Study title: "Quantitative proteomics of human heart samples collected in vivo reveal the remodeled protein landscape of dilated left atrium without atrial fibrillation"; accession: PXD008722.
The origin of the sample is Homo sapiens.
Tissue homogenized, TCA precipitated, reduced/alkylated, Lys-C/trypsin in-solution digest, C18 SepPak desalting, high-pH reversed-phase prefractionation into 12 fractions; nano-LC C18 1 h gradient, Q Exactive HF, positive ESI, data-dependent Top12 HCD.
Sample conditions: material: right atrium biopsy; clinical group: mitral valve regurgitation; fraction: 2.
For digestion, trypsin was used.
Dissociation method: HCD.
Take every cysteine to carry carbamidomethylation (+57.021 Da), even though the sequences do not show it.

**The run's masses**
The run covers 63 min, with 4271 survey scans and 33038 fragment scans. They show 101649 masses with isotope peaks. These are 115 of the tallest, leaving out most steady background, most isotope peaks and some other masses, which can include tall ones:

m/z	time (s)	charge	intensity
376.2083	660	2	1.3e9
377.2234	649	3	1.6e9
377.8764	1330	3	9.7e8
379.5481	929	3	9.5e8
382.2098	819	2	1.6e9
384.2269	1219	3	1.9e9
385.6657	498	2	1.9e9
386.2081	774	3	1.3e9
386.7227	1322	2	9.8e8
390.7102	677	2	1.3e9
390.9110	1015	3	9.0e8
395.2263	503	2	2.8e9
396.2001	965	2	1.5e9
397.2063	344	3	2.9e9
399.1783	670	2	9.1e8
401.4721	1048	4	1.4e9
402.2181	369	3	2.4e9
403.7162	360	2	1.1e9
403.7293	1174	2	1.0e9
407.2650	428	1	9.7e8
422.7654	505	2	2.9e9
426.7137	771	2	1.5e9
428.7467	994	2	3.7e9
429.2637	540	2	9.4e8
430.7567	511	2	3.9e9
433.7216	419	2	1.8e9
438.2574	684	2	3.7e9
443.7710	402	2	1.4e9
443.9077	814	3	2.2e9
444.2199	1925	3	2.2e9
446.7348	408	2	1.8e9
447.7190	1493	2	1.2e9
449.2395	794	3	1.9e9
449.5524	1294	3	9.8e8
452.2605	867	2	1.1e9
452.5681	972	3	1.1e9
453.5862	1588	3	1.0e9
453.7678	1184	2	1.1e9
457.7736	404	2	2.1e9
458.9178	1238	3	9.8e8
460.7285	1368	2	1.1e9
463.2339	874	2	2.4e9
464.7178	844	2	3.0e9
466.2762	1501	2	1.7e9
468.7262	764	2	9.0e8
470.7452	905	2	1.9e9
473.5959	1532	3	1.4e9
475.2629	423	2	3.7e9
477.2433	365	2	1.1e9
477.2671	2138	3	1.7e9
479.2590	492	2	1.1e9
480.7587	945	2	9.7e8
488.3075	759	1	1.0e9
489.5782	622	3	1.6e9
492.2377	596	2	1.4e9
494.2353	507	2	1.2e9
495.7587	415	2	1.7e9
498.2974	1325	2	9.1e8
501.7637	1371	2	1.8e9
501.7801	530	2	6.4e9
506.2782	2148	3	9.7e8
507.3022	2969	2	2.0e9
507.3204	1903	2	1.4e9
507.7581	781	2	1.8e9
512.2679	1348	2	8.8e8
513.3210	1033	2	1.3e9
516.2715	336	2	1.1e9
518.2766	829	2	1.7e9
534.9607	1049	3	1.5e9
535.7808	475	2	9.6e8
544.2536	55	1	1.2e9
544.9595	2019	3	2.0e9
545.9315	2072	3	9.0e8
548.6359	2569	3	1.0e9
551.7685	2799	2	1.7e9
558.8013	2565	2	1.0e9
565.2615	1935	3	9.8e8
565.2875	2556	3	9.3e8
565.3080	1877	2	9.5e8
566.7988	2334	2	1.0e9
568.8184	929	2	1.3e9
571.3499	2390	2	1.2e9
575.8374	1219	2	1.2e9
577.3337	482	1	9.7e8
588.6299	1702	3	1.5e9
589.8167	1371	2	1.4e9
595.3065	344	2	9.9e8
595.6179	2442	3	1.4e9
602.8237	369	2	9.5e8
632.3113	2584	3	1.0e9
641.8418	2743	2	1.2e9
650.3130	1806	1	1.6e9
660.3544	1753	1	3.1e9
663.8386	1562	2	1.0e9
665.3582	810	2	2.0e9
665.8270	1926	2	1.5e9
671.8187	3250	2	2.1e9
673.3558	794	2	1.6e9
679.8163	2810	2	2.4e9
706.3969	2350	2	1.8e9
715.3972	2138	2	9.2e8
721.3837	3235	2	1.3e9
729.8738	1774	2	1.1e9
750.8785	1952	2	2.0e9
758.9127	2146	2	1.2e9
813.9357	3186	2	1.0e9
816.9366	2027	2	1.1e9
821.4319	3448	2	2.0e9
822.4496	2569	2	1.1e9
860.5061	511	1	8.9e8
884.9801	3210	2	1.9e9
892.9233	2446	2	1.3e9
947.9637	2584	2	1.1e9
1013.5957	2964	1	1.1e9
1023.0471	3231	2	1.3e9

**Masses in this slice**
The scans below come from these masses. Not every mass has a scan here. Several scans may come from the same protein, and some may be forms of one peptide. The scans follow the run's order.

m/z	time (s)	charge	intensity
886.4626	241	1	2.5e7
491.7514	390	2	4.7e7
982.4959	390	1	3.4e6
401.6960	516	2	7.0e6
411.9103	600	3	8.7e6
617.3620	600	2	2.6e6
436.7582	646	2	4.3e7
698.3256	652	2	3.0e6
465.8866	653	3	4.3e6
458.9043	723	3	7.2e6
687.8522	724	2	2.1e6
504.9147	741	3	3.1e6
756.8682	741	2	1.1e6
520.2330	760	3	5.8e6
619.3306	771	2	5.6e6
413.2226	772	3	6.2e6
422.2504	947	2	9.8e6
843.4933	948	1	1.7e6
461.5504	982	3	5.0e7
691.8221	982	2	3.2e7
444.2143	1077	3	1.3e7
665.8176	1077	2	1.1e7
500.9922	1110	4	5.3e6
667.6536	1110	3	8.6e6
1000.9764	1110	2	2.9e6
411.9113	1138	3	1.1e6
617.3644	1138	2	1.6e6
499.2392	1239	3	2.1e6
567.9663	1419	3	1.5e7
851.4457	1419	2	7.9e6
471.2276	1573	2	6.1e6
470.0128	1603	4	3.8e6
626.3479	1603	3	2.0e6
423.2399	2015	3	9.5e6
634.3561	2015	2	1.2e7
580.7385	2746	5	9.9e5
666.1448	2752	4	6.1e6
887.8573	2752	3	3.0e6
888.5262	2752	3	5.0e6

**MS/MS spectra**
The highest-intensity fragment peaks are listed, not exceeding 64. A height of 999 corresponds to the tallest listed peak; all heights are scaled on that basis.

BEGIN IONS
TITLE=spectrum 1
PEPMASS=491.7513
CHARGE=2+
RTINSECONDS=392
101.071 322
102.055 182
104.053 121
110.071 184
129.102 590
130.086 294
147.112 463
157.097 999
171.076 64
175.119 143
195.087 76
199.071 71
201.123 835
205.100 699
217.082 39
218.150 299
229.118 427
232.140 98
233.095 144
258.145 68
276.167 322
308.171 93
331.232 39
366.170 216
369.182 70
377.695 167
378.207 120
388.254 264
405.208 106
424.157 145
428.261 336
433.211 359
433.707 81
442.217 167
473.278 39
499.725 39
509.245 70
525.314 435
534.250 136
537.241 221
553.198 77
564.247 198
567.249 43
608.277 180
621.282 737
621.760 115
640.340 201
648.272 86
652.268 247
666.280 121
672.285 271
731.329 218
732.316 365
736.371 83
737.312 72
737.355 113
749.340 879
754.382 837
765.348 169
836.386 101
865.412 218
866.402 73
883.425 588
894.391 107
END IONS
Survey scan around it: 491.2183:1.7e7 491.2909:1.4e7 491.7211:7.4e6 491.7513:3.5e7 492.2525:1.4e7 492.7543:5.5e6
Plausible peptides:
1) VENDHGIAK	99%
From: Titin (TTN, Q8WZ42)
Peak annotations: y7 (754.382) | a2 (201.123) | y1-H2O (129.102) | y8 (883.425) | y1 (147.112) | y5 (525.314) | b2 (229.118) | y8-H2O++ (433.211) | y2 (218.150) | y1-NH3 (130.086) | y4 (388.254) | b6 (652.268) | y8-H2O (865.412) | y6 (640.340) | Imm-H (110.071) | Imm-E (102.055) | b7 (765.348) | y7++ (377.695) | y8++ (442.217) | internal NDHG (424.157) | y7-NH3 (737.355) | b8 (836.386) | internal HGI (308.171) | y7-H2O (736.371) | y8-NH3++ (433.707) | internal HG (195.087) | y8-NH3 (866.402) | y7-NH3++ (369.182) | y3 (331.232)
Another precursor seems to contribute: TMQSEETR [z=2] - y1 (175.119) | b2 (233.095) | y2 (276.167) | y3 (405.208) | y4 (534.250) | y5 (621.282) | y6 (749.340)

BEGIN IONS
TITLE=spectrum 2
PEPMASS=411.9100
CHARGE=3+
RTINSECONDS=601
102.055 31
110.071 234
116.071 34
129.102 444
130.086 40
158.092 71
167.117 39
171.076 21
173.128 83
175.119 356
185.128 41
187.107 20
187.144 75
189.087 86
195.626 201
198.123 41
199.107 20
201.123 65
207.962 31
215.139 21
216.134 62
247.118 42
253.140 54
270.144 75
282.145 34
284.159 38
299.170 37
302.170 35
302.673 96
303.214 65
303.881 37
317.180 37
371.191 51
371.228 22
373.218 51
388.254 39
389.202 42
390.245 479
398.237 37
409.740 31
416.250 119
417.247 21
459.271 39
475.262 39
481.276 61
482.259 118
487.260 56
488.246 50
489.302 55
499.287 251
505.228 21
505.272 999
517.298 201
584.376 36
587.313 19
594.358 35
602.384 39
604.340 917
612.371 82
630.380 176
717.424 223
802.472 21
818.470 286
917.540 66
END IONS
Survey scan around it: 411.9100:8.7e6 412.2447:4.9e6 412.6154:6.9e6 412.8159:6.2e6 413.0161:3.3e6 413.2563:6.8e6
Plausible peptides:
1) KSTVTIVDSKR	99%
From: Titin (TTN, Q8WZ42)
Peak annotations: y4 (505.272) | y5 (604.340) | y3 (390.245) | y1 (175.119) | y7 (818.470) | b5-H2O (499.287) | y6 (717.424) | y3++ (195.626) | b5 (517.298) | b6 (630.380) | b4 (416.250) | y5++ (302.673) | internal ST (189.087) | internal TV-CO (173.128) | b6-H2O (612.371) | internal TI-CO (187.144) | y1-NH3 (158.092) | y8 (917.540) | y2 (303.214) | internal TV (201.123) | b2 (216.134) | y4-H2O (487.260) | a5 (489.302) | y4++ (253.140) | y3-NH3 (373.218) | y4-NH3 (488.246) | internal STVT (389.202) | b2-H2O (198.123) | a6 (602.384) | a4 (388.254) | y8++ (459.271) | internal TVT-H2O (284.159) | b4-H2O (398.237) | b3-H2O (299.170) | b3 (317.180) | internal TVT (302.170) | y7++ (409.740) | internal TI (215.139) | internal ST-H2O (171.076) | b2-NH3 (199.107) | y5-NH3 (587.313)

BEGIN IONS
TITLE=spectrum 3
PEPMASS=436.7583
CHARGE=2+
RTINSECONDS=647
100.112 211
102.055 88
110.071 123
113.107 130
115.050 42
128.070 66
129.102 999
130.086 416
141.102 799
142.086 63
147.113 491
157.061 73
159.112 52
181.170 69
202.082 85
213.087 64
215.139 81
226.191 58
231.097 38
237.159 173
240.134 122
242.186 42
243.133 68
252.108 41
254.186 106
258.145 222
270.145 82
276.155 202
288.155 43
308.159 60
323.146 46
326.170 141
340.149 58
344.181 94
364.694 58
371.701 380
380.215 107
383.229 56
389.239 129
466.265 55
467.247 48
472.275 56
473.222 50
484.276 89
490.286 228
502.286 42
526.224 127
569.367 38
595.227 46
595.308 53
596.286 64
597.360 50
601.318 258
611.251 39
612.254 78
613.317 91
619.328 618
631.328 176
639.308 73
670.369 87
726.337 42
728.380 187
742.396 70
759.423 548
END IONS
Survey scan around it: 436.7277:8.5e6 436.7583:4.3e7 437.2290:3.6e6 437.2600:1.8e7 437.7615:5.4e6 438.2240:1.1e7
Plausible peptides:
1) LQLELEK	25%
2) LDLAALEK	15%
The fragments do not clearly separate these candidates.
Peak annotations (top candidate): y1-H2O (129.102) | y6 (759.423) | y1 (147.113) | y1-NH3 (130.086) | y6-NH3++ (371.701) | y2-H2O (258.145) | y2 (276.155) | y3 (389.239) | y6++ (380.215) | b4 (484.276) | Imm-E (102.055) | y6-NH3 (742.396) | b4-H2O (466.265) | b5 (597.360) | b4-NH3 (467.247) | a5 (569.367)

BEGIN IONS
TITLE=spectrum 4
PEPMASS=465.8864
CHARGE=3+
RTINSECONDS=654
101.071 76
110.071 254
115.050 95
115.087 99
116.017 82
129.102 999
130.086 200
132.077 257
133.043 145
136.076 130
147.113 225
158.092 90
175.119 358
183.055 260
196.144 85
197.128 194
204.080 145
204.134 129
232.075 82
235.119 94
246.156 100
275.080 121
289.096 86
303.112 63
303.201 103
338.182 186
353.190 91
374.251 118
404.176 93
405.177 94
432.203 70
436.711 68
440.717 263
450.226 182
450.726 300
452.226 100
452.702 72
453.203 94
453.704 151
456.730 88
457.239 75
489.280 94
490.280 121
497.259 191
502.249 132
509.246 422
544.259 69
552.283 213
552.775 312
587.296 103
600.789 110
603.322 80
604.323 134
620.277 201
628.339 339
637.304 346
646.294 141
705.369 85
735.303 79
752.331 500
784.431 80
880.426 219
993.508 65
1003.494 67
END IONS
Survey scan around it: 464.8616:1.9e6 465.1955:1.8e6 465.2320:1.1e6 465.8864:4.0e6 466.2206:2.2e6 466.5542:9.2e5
Plausible peptides:
1) NCQLKDQGNYR	99%
From: Titin (TTN, Q8WZ42)
Peak annotations: y6 (752.331) | y4 (509.246) | y1 (175.119) | y5 (637.304) | y9-NH3++ (552.775) | y7++ (440.717) | y7 (880.426) | y9-H2O++ (552.283) | y5-NH3 (620.277) | y8++ (497.259) | y2 (338.182) | Imm-C(cam) (133.043) | Imm-Y (136.076) | b2 (275.080) | y3 (452.226) | y1-NH3 (158.092) | y6-NH3 (735.303) | Imm-Q (101.071) | y7-NH3++ (432.203) | y8 (993.508)

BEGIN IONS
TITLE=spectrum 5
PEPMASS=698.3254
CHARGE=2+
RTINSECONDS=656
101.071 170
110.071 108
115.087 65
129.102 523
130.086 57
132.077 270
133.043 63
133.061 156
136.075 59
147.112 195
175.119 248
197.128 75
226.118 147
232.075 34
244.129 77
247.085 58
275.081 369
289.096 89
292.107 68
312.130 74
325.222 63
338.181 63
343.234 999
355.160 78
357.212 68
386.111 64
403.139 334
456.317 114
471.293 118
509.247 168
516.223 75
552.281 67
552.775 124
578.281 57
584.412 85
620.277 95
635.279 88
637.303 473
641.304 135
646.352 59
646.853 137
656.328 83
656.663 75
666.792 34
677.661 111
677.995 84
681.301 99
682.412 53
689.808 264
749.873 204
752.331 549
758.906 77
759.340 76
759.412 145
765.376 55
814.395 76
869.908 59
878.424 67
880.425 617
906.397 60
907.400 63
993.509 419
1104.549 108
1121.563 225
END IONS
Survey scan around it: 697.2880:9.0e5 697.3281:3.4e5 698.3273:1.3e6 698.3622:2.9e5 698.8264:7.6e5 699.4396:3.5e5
The same neutral mass as scan 4, at another charge and at about the same time. Shared peaks include that scan's b2, y1, y2, y4, y5, y6, y7 and y8.
Plausible peptides:
1) NCQLKDQGNYR	99%
From: Titin (TTN, Q8WZ42)
Peak annotations: y7 (880.425) | y6 (752.331) | y5 (637.303) | y8 (993.509) | b2 (275.081) | b3 (403.139) | parent-NH3++ (689.808) | y1 (175.119) | y9 (1121.563) | Imm-Q (101.071) | y4 (509.247) | y10++ (641.304) | y9-NH3++ (552.775) | y9-NH3 (1104.549) | y5-NH3 (620.277) | internal CQ (289.096) | internal KD (244.129) | b6 (759.340) | b4 (516.223) | internal LKD (357.212) | y9-H2O++ (552.281) | b3-NH3 (386.111) | Imm-C(cam) (133.043) | y2 (338.181) | Imm-Y (136.075) | a2 (247.085)

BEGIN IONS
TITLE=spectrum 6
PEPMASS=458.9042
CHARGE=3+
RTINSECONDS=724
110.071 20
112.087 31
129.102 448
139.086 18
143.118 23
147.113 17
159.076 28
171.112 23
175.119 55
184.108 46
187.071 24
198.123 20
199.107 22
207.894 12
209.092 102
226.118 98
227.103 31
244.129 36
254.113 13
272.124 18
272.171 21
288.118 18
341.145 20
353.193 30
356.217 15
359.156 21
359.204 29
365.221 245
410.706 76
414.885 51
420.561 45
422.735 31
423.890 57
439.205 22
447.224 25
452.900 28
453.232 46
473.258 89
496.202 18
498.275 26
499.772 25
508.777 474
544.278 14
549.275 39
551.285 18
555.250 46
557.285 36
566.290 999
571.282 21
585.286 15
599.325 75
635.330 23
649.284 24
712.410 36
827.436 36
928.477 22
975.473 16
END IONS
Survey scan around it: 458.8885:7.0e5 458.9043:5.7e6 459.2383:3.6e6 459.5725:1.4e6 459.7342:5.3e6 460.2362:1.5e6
Plausible peptides:
1) DKDATDLTRSPR	99%
From: Titin (TTN, Q8WZ42)
Peak annotations: y10++ (566.290) | y9++ (508.777) | y6++ (365.221) | b2-H2O (226.118) | y8++ (473.258) | y5-NH3 (599.325) | y1 (175.119) | parent-NH3+++ (453.232) | y11+++ (420.561) | y10-H2O++ (557.285) | y7-NH3 (827.436) | b2 (244.129) | y6-NH3 (712.410) | y7++ (422.735) | Imm-R-NH3 (112.087) | b2-NH3 (227.103) | y3 (359.204) | internal DA-CO (159.076) | parent-H2O+++ (452.900) | y4-NH3 (498.275) | y9-H2O++ (499.772) | internal DA (187.071) | y8-NH3 (928.477) | b3 (359.156) | y2 (272.171) | b3-H2O (341.145) | internal DAT (288.118) | y6-H2O++ (356.217)

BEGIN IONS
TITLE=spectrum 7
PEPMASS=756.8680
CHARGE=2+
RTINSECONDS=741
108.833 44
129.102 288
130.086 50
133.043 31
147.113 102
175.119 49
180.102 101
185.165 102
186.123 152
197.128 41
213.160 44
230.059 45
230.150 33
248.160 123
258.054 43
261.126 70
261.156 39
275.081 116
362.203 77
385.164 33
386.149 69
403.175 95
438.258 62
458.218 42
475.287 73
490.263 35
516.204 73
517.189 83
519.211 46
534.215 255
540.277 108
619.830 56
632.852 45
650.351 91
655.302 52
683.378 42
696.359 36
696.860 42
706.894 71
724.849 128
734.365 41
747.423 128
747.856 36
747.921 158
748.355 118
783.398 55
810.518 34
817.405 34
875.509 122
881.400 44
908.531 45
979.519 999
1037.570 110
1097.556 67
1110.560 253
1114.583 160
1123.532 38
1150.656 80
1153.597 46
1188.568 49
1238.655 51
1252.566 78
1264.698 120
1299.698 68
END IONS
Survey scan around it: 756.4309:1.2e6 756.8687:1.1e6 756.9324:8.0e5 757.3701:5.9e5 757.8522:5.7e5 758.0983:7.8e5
Plausible peptides:
1) CNKMPVKDTTYR	99%
From: Titin (TTN, Q8WZ42)
Peak annotations: y8 (979.519) | b4 (534.215) | y9 (1110.560) | parent-NH3++ (748.355) | b2 (275.081) | y4 (540.277) | b3 (403.175) | b4-NH3 (517.189) | b4-H2O (516.204) | b3-NH3 (386.149) | y10++ (619.830) | y6 (783.398) | y5 (655.302) | y10 (1238.655) | y1 (175.119) | b2-NH3 (258.054) | internal PV (197.128) | parent-H2O++ (747.856) | y8++ (490.263) | b3-H2O (385.164) | a1 (133.043)
Another precursor seems to contribute: VLGKPRQEELNTK [z=2] - y1 (147.113) | b2 (213.160) | y2 (248.160) | y3 (362.203) | y4 (475.287) | b8 (908.531) | b9 (1037.570) | y9 (1114.583) | b10 (1150.656) | b11 (1264.698) | y11 (1299.698)

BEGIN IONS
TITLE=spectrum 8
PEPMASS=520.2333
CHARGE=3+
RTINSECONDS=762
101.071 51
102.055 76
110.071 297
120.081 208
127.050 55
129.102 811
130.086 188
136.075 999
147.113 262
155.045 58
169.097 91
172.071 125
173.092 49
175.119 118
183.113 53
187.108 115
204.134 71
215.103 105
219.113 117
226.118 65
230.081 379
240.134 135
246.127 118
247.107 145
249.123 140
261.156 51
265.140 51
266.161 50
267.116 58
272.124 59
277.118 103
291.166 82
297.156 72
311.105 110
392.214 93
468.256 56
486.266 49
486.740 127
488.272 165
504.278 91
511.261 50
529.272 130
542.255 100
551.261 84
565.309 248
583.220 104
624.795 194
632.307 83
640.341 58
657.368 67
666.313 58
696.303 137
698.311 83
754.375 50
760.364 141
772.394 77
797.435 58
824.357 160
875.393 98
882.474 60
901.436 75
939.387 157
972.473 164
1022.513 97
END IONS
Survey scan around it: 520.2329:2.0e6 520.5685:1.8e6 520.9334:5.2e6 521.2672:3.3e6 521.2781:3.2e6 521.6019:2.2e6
Plausible peptides:
1) YM(+15.99)FEAEDKHTSGK	99%
From: Titin (TTN, Q8WZ42)
Peak annotations: Imm-Y (136.075) | y1-H2O (129.102) | Imm-H (110.071) | y1 (147.113) | Imm-F (120.081) | y11++ (624.795) | y1-NH3 (130.086) | y9 (972.473) | b2-CH4SO (247.107) | internal FE-CO (249.123) | y5 (529.272) | y9++ (486.740) | y2-NH3 (187.108) | b2 (311.105) | internal FE (277.118) | y10-H2O++ (542.255) | y4 (392.214) | y10++ (551.261) | y12++ (698.311) | y3 (291.166) | y7 (772.394) | Imm-E (102.055) | y8 (901.436) | y2 (204.134) | y6 (657.368) | y12-CH4SO++ (666.313) | y6-NH3 (640.341) | y5++ (265.140) | y5-H2O (511.261) | internal KH (266.161)

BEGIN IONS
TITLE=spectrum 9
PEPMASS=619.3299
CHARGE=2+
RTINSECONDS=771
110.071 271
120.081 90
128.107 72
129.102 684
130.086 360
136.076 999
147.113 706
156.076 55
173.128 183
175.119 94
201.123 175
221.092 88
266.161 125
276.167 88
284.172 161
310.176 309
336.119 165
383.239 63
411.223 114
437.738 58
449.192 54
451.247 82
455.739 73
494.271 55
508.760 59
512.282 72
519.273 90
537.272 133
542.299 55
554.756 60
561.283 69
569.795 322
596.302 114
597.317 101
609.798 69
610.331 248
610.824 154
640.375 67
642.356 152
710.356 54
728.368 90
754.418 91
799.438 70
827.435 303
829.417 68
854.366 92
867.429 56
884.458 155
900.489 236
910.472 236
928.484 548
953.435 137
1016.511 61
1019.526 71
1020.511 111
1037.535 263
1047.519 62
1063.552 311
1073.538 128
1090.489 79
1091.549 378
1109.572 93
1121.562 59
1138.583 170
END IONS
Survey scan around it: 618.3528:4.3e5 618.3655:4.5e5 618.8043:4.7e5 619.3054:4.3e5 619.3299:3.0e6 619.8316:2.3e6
Plausible peptides:
1) VTGLRDGQTYK	99%
From: Titin (TTN, Q8WZ42)
Peak annotations: Imm-Y (136.076) | y1 (147.113) | y1-H2O (129.102) | b9 (928.484) | b10 (1091.549) | y1-NH3 (130.086) | y10++ (569.795) | a10 (1063.552) | y2 (310.176) | b8 (827.435) | y9 (1037.535) | b9-H2O (910.472) | a9 (900.489) | a2 (173.128) | b2 (201.123) | y10 (1138.583) | b6 (642.356) | b10-H2O++ (537.272) | b10-H2O (1073.538) | y5 (596.302) | y3 (411.223) | y9-NH3 (1020.511) | y9++ (519.273) | b9-H2O++ (455.739) | y9-H2O (1019.526) | a8 (799.438) | y10-NH3++ (561.283) | y10-NH3 (1121.562) | y7 (867.429)

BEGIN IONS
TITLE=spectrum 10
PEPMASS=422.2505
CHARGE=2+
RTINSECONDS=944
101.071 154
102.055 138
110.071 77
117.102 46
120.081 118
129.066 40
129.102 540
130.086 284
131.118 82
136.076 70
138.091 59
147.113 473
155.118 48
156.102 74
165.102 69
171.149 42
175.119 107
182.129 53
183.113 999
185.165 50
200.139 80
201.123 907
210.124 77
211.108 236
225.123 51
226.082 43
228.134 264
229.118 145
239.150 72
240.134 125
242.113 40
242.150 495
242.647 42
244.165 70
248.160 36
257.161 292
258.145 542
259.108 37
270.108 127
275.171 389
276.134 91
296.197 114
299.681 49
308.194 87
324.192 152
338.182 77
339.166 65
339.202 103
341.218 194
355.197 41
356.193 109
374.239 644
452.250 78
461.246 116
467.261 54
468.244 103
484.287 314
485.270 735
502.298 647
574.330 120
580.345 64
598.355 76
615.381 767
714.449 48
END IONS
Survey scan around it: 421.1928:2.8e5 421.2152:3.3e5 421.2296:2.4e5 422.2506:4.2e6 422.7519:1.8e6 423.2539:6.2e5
Plausible peptides:
1) EVIQVQK	99%
From: Titin (TTN, Q8WZ42)
Peak annotations: a2 (201.123) | y5 (615.381) | y4-NH3 (485.270) | y4 (502.298) | y3 (374.239) | y2-NH3 (258.145) | y1-H2O (129.102) | internal IQ (242.150) | y1 (147.113) | y2 (275.171) | y4-H2O (484.287) | y2-H2O (257.161) | y1-NH3 (130.086) | internal QV (228.134) | b2-H2O (211.108) | internal VIQ (341.218) | Imm-Q (101.071) | b3-H2O (324.192) | b2 (229.118) | a1 (102.055) | internal QVQ (356.193) | y5++ (308.194) | internal QV-CO (200.139) | b4-H2O (452.250) | y5-NH3 (598.355) | y5-NH3++ (299.681) | y6 (714.449)

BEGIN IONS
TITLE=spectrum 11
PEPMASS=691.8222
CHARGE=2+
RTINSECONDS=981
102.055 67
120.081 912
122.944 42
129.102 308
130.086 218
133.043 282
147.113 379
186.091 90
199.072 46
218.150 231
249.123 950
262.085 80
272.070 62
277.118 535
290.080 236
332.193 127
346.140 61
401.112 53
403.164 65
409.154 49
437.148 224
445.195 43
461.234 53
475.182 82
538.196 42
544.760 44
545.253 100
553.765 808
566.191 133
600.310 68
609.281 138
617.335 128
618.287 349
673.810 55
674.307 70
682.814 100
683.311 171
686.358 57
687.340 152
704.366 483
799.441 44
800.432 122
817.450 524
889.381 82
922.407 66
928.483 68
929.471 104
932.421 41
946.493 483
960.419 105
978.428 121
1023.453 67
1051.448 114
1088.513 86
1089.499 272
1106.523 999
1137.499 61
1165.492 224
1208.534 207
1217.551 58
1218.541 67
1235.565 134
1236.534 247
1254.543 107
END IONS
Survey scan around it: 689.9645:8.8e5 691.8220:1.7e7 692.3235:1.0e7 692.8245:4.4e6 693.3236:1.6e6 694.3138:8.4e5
Plausible peptides:
1) FECELSRENAK	99%
From: Titin (TTN, Q8WZ42)
Peak annotations: y9 (1106.523) | a2 (249.123) | Imm-F (120.081) | y9++ (553.765) | b2 (277.118) | y7 (817.450) | y6 (704.366) | y8 (946.493) | y1 (147.113) | y10++ (618.287) | y1-H2O (129.102) | Imm-C(cam) (133.043) | y9-NH3 (1089.499) | b10 (1236.534) | internal EC (290.080) | y2 (218.150) | b3 (437.148) | b9 (1165.492) | y1-NH3 (130.086) | a10 (1208.534) | parent-NH3++ (683.311) | y6-NH3 (687.340) | y10-H2O++ (609.281) | y10 (1235.565) | b4 (566.191) | y5 (617.335) | y3 (332.193) | y7-NH3 (800.432) | b8 (1051.448) | y8-NH3 (929.471) | parent-H2O++ (682.814) | y9-NH3++ (545.253) | y9-H2O (1088.513) | internal EC-CO (262.085) | y8-H2O (928.483) | y5-NH3 (600.310) | Imm-E (102.055) | a8 (1023.453) | b7 (922.407) | internal CEL (403.164) | internal EC-H2O (272.070) | a9 (1137.499) | y10-H2O (1217.551) | y6-H2O (686.358) | y4 (461.234) | a3 (409.154) | y9-H2O++ (544.760) | y7-H2O (799.441) | a4 (538.196)

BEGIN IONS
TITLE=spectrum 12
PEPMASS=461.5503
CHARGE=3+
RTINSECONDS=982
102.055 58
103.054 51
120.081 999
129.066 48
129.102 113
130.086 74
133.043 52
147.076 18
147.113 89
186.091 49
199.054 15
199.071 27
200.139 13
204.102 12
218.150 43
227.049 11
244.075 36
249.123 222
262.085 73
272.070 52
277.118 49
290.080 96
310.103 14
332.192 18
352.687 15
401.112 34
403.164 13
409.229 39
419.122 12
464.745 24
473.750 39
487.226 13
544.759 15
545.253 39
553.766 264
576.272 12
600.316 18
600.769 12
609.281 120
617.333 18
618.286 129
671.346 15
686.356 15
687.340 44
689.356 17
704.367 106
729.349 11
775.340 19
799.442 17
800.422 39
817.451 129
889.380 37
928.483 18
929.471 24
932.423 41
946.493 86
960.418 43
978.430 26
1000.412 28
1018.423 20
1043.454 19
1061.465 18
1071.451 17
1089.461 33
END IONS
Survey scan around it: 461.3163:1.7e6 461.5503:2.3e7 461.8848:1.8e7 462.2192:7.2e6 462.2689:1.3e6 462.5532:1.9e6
Same neutral mass as scan 11, at another charge and at about the same time. Recurring here: scan 11's y2, y3, y5, y6, y7, y8, y9++ and y10++.
Plausible peptides:
1) FECELSRENAK	99%
From: Titin (TTN, Q8WZ42)
Peak annotations: Imm-F (120.081) | y9++ (553.766) | a2 (249.123) | y7 (817.451) | y10++ (618.286) | y10-H2O++ (609.281) | y1-H2O (129.102) | y6 (704.367) | internal EC (290.080) | y1 (147.113) | y8 (946.493) | y1-NH3 (130.086) | internal EC-CO (262.085) | Imm-E (102.055) | Imm-C(cam) (133.043) | internal EC-H2O (272.070) | b2 (277.118) | y6-NH3 (687.340) | y2 (218.150) | y7-NH3 (800.422) | y7++ (409.229) | y8++ (473.750) | y9-NH3++ (545.253) | internal ECE-H2O (401.112) | y8-H2O++ (464.745) | y8-NH3 (929.471) | y8-H2O (928.483) | y3 (332.192) | y5 (617.333) | y7-H2O (799.442) | y6++ (352.687) | y9-H2O++ (544.759) | y6-H2O (686.356) | internal CEL (403.164) | internal SREN (487.226) | y2-H2O (200.139) | internal ECE (419.122)

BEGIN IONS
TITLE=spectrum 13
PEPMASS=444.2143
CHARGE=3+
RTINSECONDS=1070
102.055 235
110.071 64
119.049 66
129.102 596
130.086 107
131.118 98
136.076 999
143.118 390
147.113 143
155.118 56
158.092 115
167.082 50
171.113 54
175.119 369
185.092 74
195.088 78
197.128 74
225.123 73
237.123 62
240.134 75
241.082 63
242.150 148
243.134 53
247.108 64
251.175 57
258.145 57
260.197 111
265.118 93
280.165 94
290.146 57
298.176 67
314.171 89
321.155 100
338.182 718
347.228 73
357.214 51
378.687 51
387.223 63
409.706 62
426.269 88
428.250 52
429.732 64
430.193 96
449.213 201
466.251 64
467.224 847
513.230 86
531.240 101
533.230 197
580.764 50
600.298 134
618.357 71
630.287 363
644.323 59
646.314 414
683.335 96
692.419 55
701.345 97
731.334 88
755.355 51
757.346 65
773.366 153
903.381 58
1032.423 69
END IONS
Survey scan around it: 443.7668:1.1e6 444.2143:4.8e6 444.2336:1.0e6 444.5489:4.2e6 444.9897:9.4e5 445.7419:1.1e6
Plausible peptides:
1) GLKEGDTYEYR	99%
From: Titin (TTN, Q8WZ42)
Peak annotations: Imm-Y (136.076) | y3 (467.224) | y2 (338.182) | a2 (143.118) | y1 (175.119) | y4 (630.287) | Imm-E (102.055) | y3-H2O (449.213) | b6 (600.298) | y1-NH3 (158.092) | y2-NH3 (321.155) | b7 (701.345) | b7-H2O (683.335) | internal KEGD (430.193) | internal TY (265.118) | y5 (731.334) | internal KE-H2O (240.134) | y8 (1032.423) | internal TY-H2O (247.108) | internal TY-CO (237.123) | y7 (903.381) | internal KE (258.145) | b2 (171.113) | b4 (428.250) | y9++ (580.764)

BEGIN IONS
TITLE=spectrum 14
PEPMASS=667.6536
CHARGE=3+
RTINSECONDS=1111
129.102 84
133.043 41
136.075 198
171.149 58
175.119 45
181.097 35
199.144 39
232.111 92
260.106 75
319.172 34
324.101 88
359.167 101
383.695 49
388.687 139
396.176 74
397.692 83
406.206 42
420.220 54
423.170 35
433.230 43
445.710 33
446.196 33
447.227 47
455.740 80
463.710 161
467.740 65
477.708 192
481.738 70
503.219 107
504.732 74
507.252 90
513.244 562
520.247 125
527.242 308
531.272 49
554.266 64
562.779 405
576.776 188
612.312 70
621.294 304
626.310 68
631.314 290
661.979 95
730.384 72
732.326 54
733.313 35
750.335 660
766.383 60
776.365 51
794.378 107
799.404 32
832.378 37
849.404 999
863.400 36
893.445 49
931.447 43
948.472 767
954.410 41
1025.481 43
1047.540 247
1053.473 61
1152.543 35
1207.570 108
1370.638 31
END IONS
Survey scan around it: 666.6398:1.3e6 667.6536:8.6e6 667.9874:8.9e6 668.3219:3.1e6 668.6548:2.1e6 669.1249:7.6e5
Plausible peptides:
1) RSDSGKYCVVVENSTGSR	99%
From: Titin (TTN, Q8WZ42)
Peak annotations: y8 (849.404) | y9 (948.472) | y7 (750.335) | b9++ (527.242) | y6 (621.294) | b6 (631.314) | y10 (1047.540) | Imm-Y (136.075) | b8++ (477.708) | b10++ (576.776) | b7-H2O++ (388.687) | y11 (1207.570) | b5 (503.219) | b7 (794.378) | b3 (359.167) | parent-NH3+++ (661.979) | internal CV-CO (232.111) | y5 (507.252) | internal YC (324.101) | b7++ (397.692) | internal CV (260.106) | b11++ (626.310) | b9 (1053.473) | a7 (766.383) | internal VV-CO (171.149) | y4 (420.220) | y7-H2O (732.326) | b7-H2O (776.365) | y1 (175.119) | y9-NH3 (931.447) | a9 (1025.481) | b8 (954.410) | Imm-C(cam) (133.043) | internal VV (199.144) | y8-NH3 (832.378) | internal YCV (423.170) | y7-NH3 (733.313) | b10 (1152.543) | y3 (319.172) | b4 (446.196) | y12 (1370.638)

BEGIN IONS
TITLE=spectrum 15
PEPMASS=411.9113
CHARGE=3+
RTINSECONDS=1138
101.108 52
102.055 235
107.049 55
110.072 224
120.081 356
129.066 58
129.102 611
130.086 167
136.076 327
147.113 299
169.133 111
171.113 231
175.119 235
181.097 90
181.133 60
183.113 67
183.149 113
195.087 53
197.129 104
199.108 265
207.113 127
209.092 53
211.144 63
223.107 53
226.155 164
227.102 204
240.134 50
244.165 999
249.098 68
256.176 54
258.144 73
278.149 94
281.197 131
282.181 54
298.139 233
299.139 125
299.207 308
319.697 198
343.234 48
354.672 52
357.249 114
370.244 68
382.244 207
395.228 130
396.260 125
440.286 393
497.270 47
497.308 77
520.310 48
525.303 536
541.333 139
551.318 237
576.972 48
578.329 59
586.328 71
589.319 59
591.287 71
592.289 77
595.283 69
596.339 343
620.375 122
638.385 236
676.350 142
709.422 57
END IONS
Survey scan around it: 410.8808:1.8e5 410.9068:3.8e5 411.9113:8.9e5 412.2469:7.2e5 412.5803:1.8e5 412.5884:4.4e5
Plausible peptides:
1) KAVPEAPTPVPK	99%
From: Titin (TTN, Q8WZ42)
Peak annotations: y2 (244.165) | y1-H2O (129.102) | b5 (525.303) | y4 (440.286) | b6 (596.339) | b3 (299.207) | y1 (147.113) | internal PT (199.108) | y6 (638.385) | Imm-E (102.055) | internal PEA (298.139) | internal AV (171.113) | internal PE (227.102) | y6++ (319.697) | y1-NH3 (130.086) | y2-H2O (226.155) | y5 (541.333) | b3-H2O (281.197) | internal PTPV (395.228) | b4 (396.260) | y6-H2O (620.375) | internal VP-CO (169.133) | internal VP (197.129) | internal PT-H2O (181.097) | a5 (497.308) | b2-NH3 (183.113) | b6-H2O (578.329) | y7 (709.422) | b3-NH3 (282.181) | internal PE-H2O (209.092) | a1 (101.108) | y3 (343.234)

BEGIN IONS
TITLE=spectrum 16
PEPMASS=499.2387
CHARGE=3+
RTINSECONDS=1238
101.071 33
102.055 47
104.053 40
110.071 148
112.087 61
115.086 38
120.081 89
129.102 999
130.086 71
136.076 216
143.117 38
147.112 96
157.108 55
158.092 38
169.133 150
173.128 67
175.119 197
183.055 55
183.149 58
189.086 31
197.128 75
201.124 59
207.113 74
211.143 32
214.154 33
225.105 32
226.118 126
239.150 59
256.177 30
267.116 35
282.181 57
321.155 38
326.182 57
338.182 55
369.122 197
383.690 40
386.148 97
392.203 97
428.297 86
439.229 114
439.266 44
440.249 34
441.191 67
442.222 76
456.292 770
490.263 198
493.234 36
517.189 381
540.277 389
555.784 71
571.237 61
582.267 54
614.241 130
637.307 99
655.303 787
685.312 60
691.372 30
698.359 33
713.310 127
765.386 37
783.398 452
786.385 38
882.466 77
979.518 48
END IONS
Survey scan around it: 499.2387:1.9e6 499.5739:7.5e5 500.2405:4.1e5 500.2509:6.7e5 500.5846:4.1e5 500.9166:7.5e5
Relative to scan 7, this peptide measures about 17.03 Da lighter. The peaks in common include that scan's y1, y4, y5, y6, y8 and y8++. Moved by the same mass: scan 7's b3 to 386.148, b4 to 517.189.
Plausible peptides:
1) CN(-17.03)KMPVKDTTYR	75%
From: Titin (TTN, Q8WZ42), if the peptide is right
Peak annotations: y5 (655.303) | y6 (783.398) | y4 (540.277) | b4 (517.189) | Imm-Y (136.076) | y8++ (490.263) | b3-NH3 (369.122) | y1 (175.119) | internal PV-CO (169.133) | b5 (614.241) | b6 (713.310) | internal N(-17.03)K (226.118) | y3 (439.229) | b3 (386.148) | y6++ (392.203) | y7 (882.466) | internal PV (197.128) | y9++ (555.784) | Imm-R-NH3 (112.087) | a6 (685.312) | y2 (338.182) | y1-H2O (157.108) | y8 (979.518) | Imm-M (104.053) | y6-NH3++ (383.690) | y1-NH3 (158.092) | y2-NH3 (321.155) | y6-H2O (765.386) | parent-H2O+++ (493.234) | internal PVKD (440.249)

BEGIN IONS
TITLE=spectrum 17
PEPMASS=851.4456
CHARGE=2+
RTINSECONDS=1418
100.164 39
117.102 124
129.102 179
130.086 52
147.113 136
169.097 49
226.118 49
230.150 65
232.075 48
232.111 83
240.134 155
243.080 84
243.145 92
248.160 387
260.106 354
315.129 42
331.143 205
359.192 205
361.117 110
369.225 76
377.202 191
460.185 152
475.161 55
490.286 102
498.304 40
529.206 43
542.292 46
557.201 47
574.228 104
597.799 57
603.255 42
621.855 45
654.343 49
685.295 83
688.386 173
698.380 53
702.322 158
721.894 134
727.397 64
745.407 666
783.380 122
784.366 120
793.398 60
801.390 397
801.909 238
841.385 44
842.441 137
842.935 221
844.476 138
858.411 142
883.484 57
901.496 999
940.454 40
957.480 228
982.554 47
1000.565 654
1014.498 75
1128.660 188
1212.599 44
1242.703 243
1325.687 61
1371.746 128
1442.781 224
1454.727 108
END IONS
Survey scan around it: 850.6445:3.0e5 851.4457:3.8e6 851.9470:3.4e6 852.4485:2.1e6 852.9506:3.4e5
Plausible peptides:
1) VCAENKVGVGPTIETK	99%
From: Titin (TTN, Q8WZ42)
Peak annotations: y9 (901.496) | y7 (745.407) | y10 (1000.565) | b7 (801.390) | y2 (248.160) | b2 (260.106) | y12 (1242.703) | y15++ (801.909) | b9 (957.480) | y14 (1442.781) | parent-NH3++ (842.935) | y3-H2O (359.192) | b3 (331.143) | y3 (377.202) | y11 (1128.660) | y1-H2O (129.102) | y6 (688.386) | b6 (702.322) | b4 (460.185) | b8 (858.411) | y8 (844.476) | parent-H2O++ (842.441) | y1 (147.113) | y14++ (721.894) | y13 (1371.746) | b7-H2O (783.380) | b7-NH3 (784.366) | internal CAE (361.117) | b14 (1454.727) | b5 (574.228) | y4 (490.286) | internal NK (243.145) | a2 (232.111) | b6-NH3 (685.295) | b10 (1014.498) | y2-H2O (230.150) | y7-H2O (727.397) | b13 (1325.687) | y15-NH3++ (793.398) | b12-H2O++ (597.799) | y9-H2O (883.484) | internal CAEN (475.161) | y1-NH3 (130.086) | b13-H2O++ (654.343) | internal CA (232.075) | b5-NH3 (557.201) | y10-H2O (982.554) | y12++ (621.855) | b12 (1212.599) | b8-NH3 (841.385) | internal AEN (315.129) | b9-NH3 (940.454)

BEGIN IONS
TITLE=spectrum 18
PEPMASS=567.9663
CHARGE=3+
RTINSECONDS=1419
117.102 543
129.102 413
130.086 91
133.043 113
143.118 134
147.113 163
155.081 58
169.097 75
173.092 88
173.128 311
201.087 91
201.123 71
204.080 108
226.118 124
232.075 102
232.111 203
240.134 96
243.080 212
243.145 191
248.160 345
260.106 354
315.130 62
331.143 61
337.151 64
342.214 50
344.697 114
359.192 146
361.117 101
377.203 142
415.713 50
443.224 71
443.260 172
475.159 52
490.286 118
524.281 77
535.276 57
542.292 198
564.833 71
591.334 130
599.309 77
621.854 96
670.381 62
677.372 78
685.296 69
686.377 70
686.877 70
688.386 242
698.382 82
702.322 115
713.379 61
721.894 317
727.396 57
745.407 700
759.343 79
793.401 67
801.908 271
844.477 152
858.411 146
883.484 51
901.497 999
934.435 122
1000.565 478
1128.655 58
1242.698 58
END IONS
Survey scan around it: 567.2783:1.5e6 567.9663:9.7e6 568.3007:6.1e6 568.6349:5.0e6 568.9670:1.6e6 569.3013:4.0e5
The same neutral mass as scan 17, in a different charge state and at about the same time. Shared peaks include that scan's y8, y9, y10, y11, y12, y12++, y14++ and y15++.
Plausible peptides:
1) VCAENKVGVGPTIETK	99%
From: Titin (TTN, Q8WZ42)
Peak annotations: y9 (901.497) | y7 (745.407) | y10 (1000.565) | y1-H2O (129.102) | b2 (260.106) | y2 (248.160) | y14++ (721.894) | y15++ (801.908) | y6 (688.386) | a2 (232.111) | internal NK (243.145) | y1 (147.113) | y8 (844.477) | b8 (858.411) | y3-H2O (359.192) | y3 (377.203) | y5 (591.334) | y4 (490.286) | b6 (702.322) | y6++ (344.697) | Imm-C(cam) (133.043) | internal CA-CO (204.080) | internal CA (232.075) | internal CAE (361.117) | y12++ (621.854) | y1-NH3 (130.086) | internal AE (201.087) | internal AE-CO (173.092) | y13-H2O++ (677.372) | y11++ (564.833) | internal AENK (443.224) | y13++ iso1 (686.877) | y13++ (686.377) | b6-NH3 (685.296) | y15-NH3++ (793.401) | internal AEN (315.130) | y6-H2O (670.381) | y14-NH3++ (713.379) | b3 (331.143) | y11 (1128.655) | internal GP (155.081) | y12 (1242.698) | y7-H2O (727.396) | internal CAEN (475.159) | y9-H2O (883.484) | internal NKV (342.214)

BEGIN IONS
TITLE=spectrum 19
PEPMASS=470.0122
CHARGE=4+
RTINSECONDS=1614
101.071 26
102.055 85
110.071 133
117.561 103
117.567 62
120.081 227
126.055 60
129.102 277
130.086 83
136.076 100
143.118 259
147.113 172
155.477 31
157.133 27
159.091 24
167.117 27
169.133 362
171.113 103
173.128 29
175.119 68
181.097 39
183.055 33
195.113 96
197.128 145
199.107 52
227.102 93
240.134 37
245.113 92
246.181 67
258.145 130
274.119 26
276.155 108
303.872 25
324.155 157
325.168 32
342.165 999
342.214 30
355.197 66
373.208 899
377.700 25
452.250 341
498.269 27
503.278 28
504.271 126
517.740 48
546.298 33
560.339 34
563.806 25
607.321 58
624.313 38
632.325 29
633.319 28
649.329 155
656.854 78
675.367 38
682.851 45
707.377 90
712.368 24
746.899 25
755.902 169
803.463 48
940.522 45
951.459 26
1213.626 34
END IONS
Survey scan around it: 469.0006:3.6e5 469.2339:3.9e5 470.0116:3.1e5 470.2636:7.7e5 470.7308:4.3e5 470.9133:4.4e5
Plausible peptides:
1) AVPVPTVSWHKDGKEVK	99%
From: Titin (TTN, Q8WZ42)
Peak annotations: y16++++ (452.250) | y1-H2O (129.102) | a2 (143.118) | y1 (147.113) | y13++ (755.902) | Imm-H (110.071) | y13+++ (504.271) | b2 (171.113) | y12++ (707.377) | Imm-E (102.055) | y1-NH3 (130.086) | y11++ (656.854) | y2 (246.181) | y10++ (607.321) | y7 (803.463) | y8 (940.522) | y6 (675.367) | y5 (560.339) | y10 (1213.626) | y13-H2O++ (746.899) | y9++ (563.806) | Imm-W (159.091)

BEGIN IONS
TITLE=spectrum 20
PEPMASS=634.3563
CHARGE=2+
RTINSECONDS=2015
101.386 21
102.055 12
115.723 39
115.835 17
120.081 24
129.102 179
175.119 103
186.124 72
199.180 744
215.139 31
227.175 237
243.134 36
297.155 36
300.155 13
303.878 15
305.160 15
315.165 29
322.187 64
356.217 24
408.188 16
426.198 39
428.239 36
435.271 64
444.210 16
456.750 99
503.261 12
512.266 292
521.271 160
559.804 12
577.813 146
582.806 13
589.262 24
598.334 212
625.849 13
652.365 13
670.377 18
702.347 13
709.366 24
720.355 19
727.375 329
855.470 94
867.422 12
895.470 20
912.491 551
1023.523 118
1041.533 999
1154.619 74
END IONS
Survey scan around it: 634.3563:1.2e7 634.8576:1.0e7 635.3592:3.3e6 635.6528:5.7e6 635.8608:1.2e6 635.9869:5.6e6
Plausible peptides:
1) LIEGKEYLFR	99%
From: Titin (TTN, Q8WZ42)
Peak annotations: y8 (1041.533) | a2 (199.180) | y7 (912.491) | y5 (727.375) | y8-H2O++ (512.266) | b2 (227.175) | y4 (598.334) | y8++ (521.271) | y9++ (577.813) | y8-H2O (1023.523) | y1 (175.119) | y7++ (456.750) | y6 (855.470) | y9 (1154.619) | internal GK (186.124) | y3 (435.271) | y2 (322.187) | internal IE (243.134) | y6++ (428.239) | internal EGK-H2O (297.155) | internal IE-CO (215.139) | internal EGK (315.165) | y5-H2O (709.366) | b3 (356.217) | Imm-F (120.081) | y7-NH3 (895.470) | b6 (670.377) | internal EGKE (444.210) | y2-NH3 (305.160) | b6-H2O (652.365) | internal IEG (300.155) | Imm-E (102.055)

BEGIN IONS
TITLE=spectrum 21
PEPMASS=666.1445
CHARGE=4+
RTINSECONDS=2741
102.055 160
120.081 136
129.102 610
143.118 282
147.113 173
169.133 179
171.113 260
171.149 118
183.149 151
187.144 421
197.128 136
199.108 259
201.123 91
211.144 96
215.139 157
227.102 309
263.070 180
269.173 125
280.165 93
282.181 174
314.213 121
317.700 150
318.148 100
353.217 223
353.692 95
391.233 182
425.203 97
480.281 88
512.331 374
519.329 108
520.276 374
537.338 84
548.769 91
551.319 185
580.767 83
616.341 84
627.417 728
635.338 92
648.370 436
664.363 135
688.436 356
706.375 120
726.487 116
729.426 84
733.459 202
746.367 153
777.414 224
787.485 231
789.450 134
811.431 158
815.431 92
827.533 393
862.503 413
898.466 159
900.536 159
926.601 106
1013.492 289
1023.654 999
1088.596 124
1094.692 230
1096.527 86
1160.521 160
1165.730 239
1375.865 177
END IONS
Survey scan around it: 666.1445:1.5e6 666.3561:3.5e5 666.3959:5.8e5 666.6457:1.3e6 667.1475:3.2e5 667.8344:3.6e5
Plausible peptides:
1) TIKPPPVEPEPTPIAAPVTVPVVGKK	99%
From: Titin (TTN, Q8WZ42)
Peak annotations: y10 (1023.654) | y6 (627.417) | y1-H2O (129.102) | a2 (187.144) | b8 (862.503) | y8 (827.533) | y10++ (512.331) | internal PPPVE (520.276) | y14++ (688.436) | internal EP (227.102) | internal PT-CO (171.113) | internal PT (199.108) | y12 (1165.730) | y16++ (787.485) | y11 (1094.692) | internal PIAA (353.217) | b7 (733.459) | internal PTPIAA (551.319) | internal PPPV (391.233) | y14 (1375.865) | internal PIA (282.181) | y1 (147.113) | Imm-E (102.055) | y18++ (900.536) | b2 (215.139) | internal PI-CO (183.149) | b6++ (317.700) | b2-H2O (197.128) | b5++ (269.173) | b10 (1088.596) | y6++ (314.213) | y7 (726.487) | b5-H2O (519.329) | y9 (926.601) | internal PEPT (425.203) | internal PI (211.144) | b12-NH3++ (635.338) | internal VT (201.123) | b9++ (480.281) | b5 (537.338)

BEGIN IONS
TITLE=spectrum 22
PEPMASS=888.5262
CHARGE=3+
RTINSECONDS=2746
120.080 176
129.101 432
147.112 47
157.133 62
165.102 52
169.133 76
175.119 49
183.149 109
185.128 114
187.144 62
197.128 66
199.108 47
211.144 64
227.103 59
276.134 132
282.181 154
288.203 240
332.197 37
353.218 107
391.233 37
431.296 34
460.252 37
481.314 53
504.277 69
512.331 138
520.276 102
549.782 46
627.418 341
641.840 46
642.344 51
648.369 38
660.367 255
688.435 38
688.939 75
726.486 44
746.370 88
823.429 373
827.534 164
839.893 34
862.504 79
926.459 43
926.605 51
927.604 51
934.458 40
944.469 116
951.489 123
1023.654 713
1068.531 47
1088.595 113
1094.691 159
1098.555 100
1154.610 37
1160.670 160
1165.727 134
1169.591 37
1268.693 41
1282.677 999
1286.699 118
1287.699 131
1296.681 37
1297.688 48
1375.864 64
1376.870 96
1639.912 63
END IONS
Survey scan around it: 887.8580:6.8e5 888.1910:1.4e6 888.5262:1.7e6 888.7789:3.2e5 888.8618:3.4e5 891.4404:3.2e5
Plausible peptides:
1) TIKPPPVEPEPTPIAAPVTVPVVGKK as its M+2 isotope	90%
From: Titin (TTN, Q8WZ42)
Peak annotations: y10 (1023.654) | y1-H2O (129.101) | y6 (627.418) | y8 (827.534) | y11 (1094.691) | internal PIA (282.181) | y10++ (512.331) | y12 (1165.727) | b12 iso1 (1287.699) | b12 (1286.699) | b10 (1088.595) | internal PIAA (353.218) | internal PPPVE (520.276) | y14 iso1 (1376.870) | b8 (862.504) | y14++ iso1 (688.939) | b2-H2O (197.128) | y14 (1375.864) | a2 (187.144) | internal PVVGK (481.314) | y9 iso1 (927.604) | y9 (926.605) | y1 (147.112) | y7 (726.486) | b12-H2O (1268.693) | y14++ (688.435) | internal PPPV (391.233) | y4 (431.296)

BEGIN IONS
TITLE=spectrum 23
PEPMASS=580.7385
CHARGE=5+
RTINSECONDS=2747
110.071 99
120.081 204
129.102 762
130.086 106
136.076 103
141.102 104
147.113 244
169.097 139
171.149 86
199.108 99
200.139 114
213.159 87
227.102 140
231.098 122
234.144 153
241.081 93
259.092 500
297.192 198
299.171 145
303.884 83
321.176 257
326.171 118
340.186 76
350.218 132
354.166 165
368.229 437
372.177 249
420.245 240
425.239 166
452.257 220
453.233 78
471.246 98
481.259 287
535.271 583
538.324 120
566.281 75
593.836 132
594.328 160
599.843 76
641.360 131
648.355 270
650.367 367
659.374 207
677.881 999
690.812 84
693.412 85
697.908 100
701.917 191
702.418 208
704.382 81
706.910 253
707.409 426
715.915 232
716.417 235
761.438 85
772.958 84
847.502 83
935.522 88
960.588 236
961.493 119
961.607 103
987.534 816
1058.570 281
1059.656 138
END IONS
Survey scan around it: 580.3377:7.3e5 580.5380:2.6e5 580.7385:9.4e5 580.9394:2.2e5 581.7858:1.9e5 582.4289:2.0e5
Plausible peptides:
1) EEIVKKPPPPTTLIPAKAPEIIDVSSK as its M+2 isotope	99%
From: Titin (TTN, Q8WZ42)
Peak annotations: y13++ (677.881) | y9 (987.534) | y1-H2O (129.102) | y5 (535.271) | b2 (259.092) | internal PAKA (368.229) | b13-NH3++ (707.409) | b12-H2O++ (650.367) | y10 (1058.570) | y6 (648.355) | y3 (321.176) | b13-H2O++ (706.910) | b3 (372.177) | y1 (147.113) | y4 (420.245) | b13++ iso1 (716.417) | b13++ (715.915) | y13+++ (452.257) | b12++ (659.374) | internal PAK (297.192) | b3-H2O (354.166) | y2 (234.144) | internal PE (227.102) | internal PA (169.097) | y11++ (593.836) | a2 (231.098) | internal AK (200.139) | y1-NH3 (130.086) | internal PA-CO (141.102) | internal PT (199.108) | b4 (471.246) | b2-H2O (241.081) | internal IV (213.159) | y7 (761.438) | b16-H2O++ (847.502) | b4-H2O (453.233) | internal PEI (340.186) | b11-H2O++ (599.843)

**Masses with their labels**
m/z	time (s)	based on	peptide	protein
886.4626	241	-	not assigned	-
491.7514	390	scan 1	VENDHGIAK	TTN
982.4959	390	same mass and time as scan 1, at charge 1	VENDHGIAK	TTN
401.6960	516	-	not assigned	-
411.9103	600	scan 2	KSTVTIVDSKR	TTN
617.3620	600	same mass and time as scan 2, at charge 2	KSTVTIVDSKR	TTN
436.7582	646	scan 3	LQLELEK (only a guess)	-
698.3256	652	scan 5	NCQLKDQGNYR	TTN
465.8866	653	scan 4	NCQLKDQGNYR	TTN
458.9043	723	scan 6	DKDATDLTRSPR	TTN
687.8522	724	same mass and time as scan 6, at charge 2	DKDATDLTRSPR	TTN
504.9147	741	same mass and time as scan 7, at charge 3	CNKMPVKDTTYR	TTN
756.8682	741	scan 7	CNKMPVKDTTYR	TTN
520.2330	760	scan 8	YM(+15.99)FEAEDKHTSGK	TTN
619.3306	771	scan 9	VTGLRDGQTYK	TTN
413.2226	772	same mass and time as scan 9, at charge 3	VTGLRDGQTYK	TTN
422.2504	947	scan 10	EVIQVQK	TTN
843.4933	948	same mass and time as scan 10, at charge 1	EVIQVQK	TTN
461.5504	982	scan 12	FECELSRENAK	TTN
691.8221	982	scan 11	FECELSRENAK	TTN
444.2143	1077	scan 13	GLKEGDTYEYR	TTN
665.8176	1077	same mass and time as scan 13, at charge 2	GLKEGDTYEYR	TTN
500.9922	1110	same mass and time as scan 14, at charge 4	RSDSGKYCVVVENSTGSR	TTN
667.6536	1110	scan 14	RSDSGKYCVVVENSTGSR	TTN
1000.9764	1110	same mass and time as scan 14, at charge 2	RSDSGKYCVVVENSTGSR	TTN
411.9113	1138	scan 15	KAVPEAPTPVPK	TTN
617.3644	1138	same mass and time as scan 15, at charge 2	KAVPEAPTPVPK	TTN
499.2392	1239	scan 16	CN(-17.03)KMPVKDTTYR (uncertain)	TTN, if the peptide is right
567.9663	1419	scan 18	VCAENKVGVGPTIETK	TTN
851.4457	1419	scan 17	VCAENKVGVGPTIETK	TTN
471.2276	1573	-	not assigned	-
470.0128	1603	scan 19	AVPVPTVSWHKDGKEVK	TTN
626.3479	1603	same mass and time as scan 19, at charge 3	AVPVPTVSWHKDGKEVK	TTN
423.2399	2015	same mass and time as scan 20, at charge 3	LIEGKEYLFR	TTN
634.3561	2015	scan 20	LIEGKEYLFR	TTN
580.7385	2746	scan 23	EEIVKKPPPPTTLIPAKAPEIIDVSSK as its M+2 isotope	TTN
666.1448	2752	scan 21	TIKPPPVEPEPTPIAAPVTVPVVGKK	TTN
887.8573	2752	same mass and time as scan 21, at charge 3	TIKPPPVEPEPTPIAAPVTVPVVGKK	TTN
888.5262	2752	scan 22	TIKPPPVEPEPTPIAAPVTVPVVGKK as its M+2 isotope	TTN

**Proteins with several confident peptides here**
- Scans 1, 2, 4, 5, 6, 7, 8, 9, 10, 11, 12, 13, 14, 15, 17, 18, 19, 20, 21, 22 and 23: 17 peptides of Titin (TTN, Q8WZ42). These scans cover residues 9645-9655, 9934-9960, 10075-10081, 11202-11213, 11958-11983, 12836-12848, 13320-13330, 14672-14682, 14859-14870, 15339-15355, 15710-15718, 15794-15803, 17707-17717, 17810-17827, 18103-18113, 19001-19016 and 19165-19176 of its 34350 residues. Scan 16 may belong here too.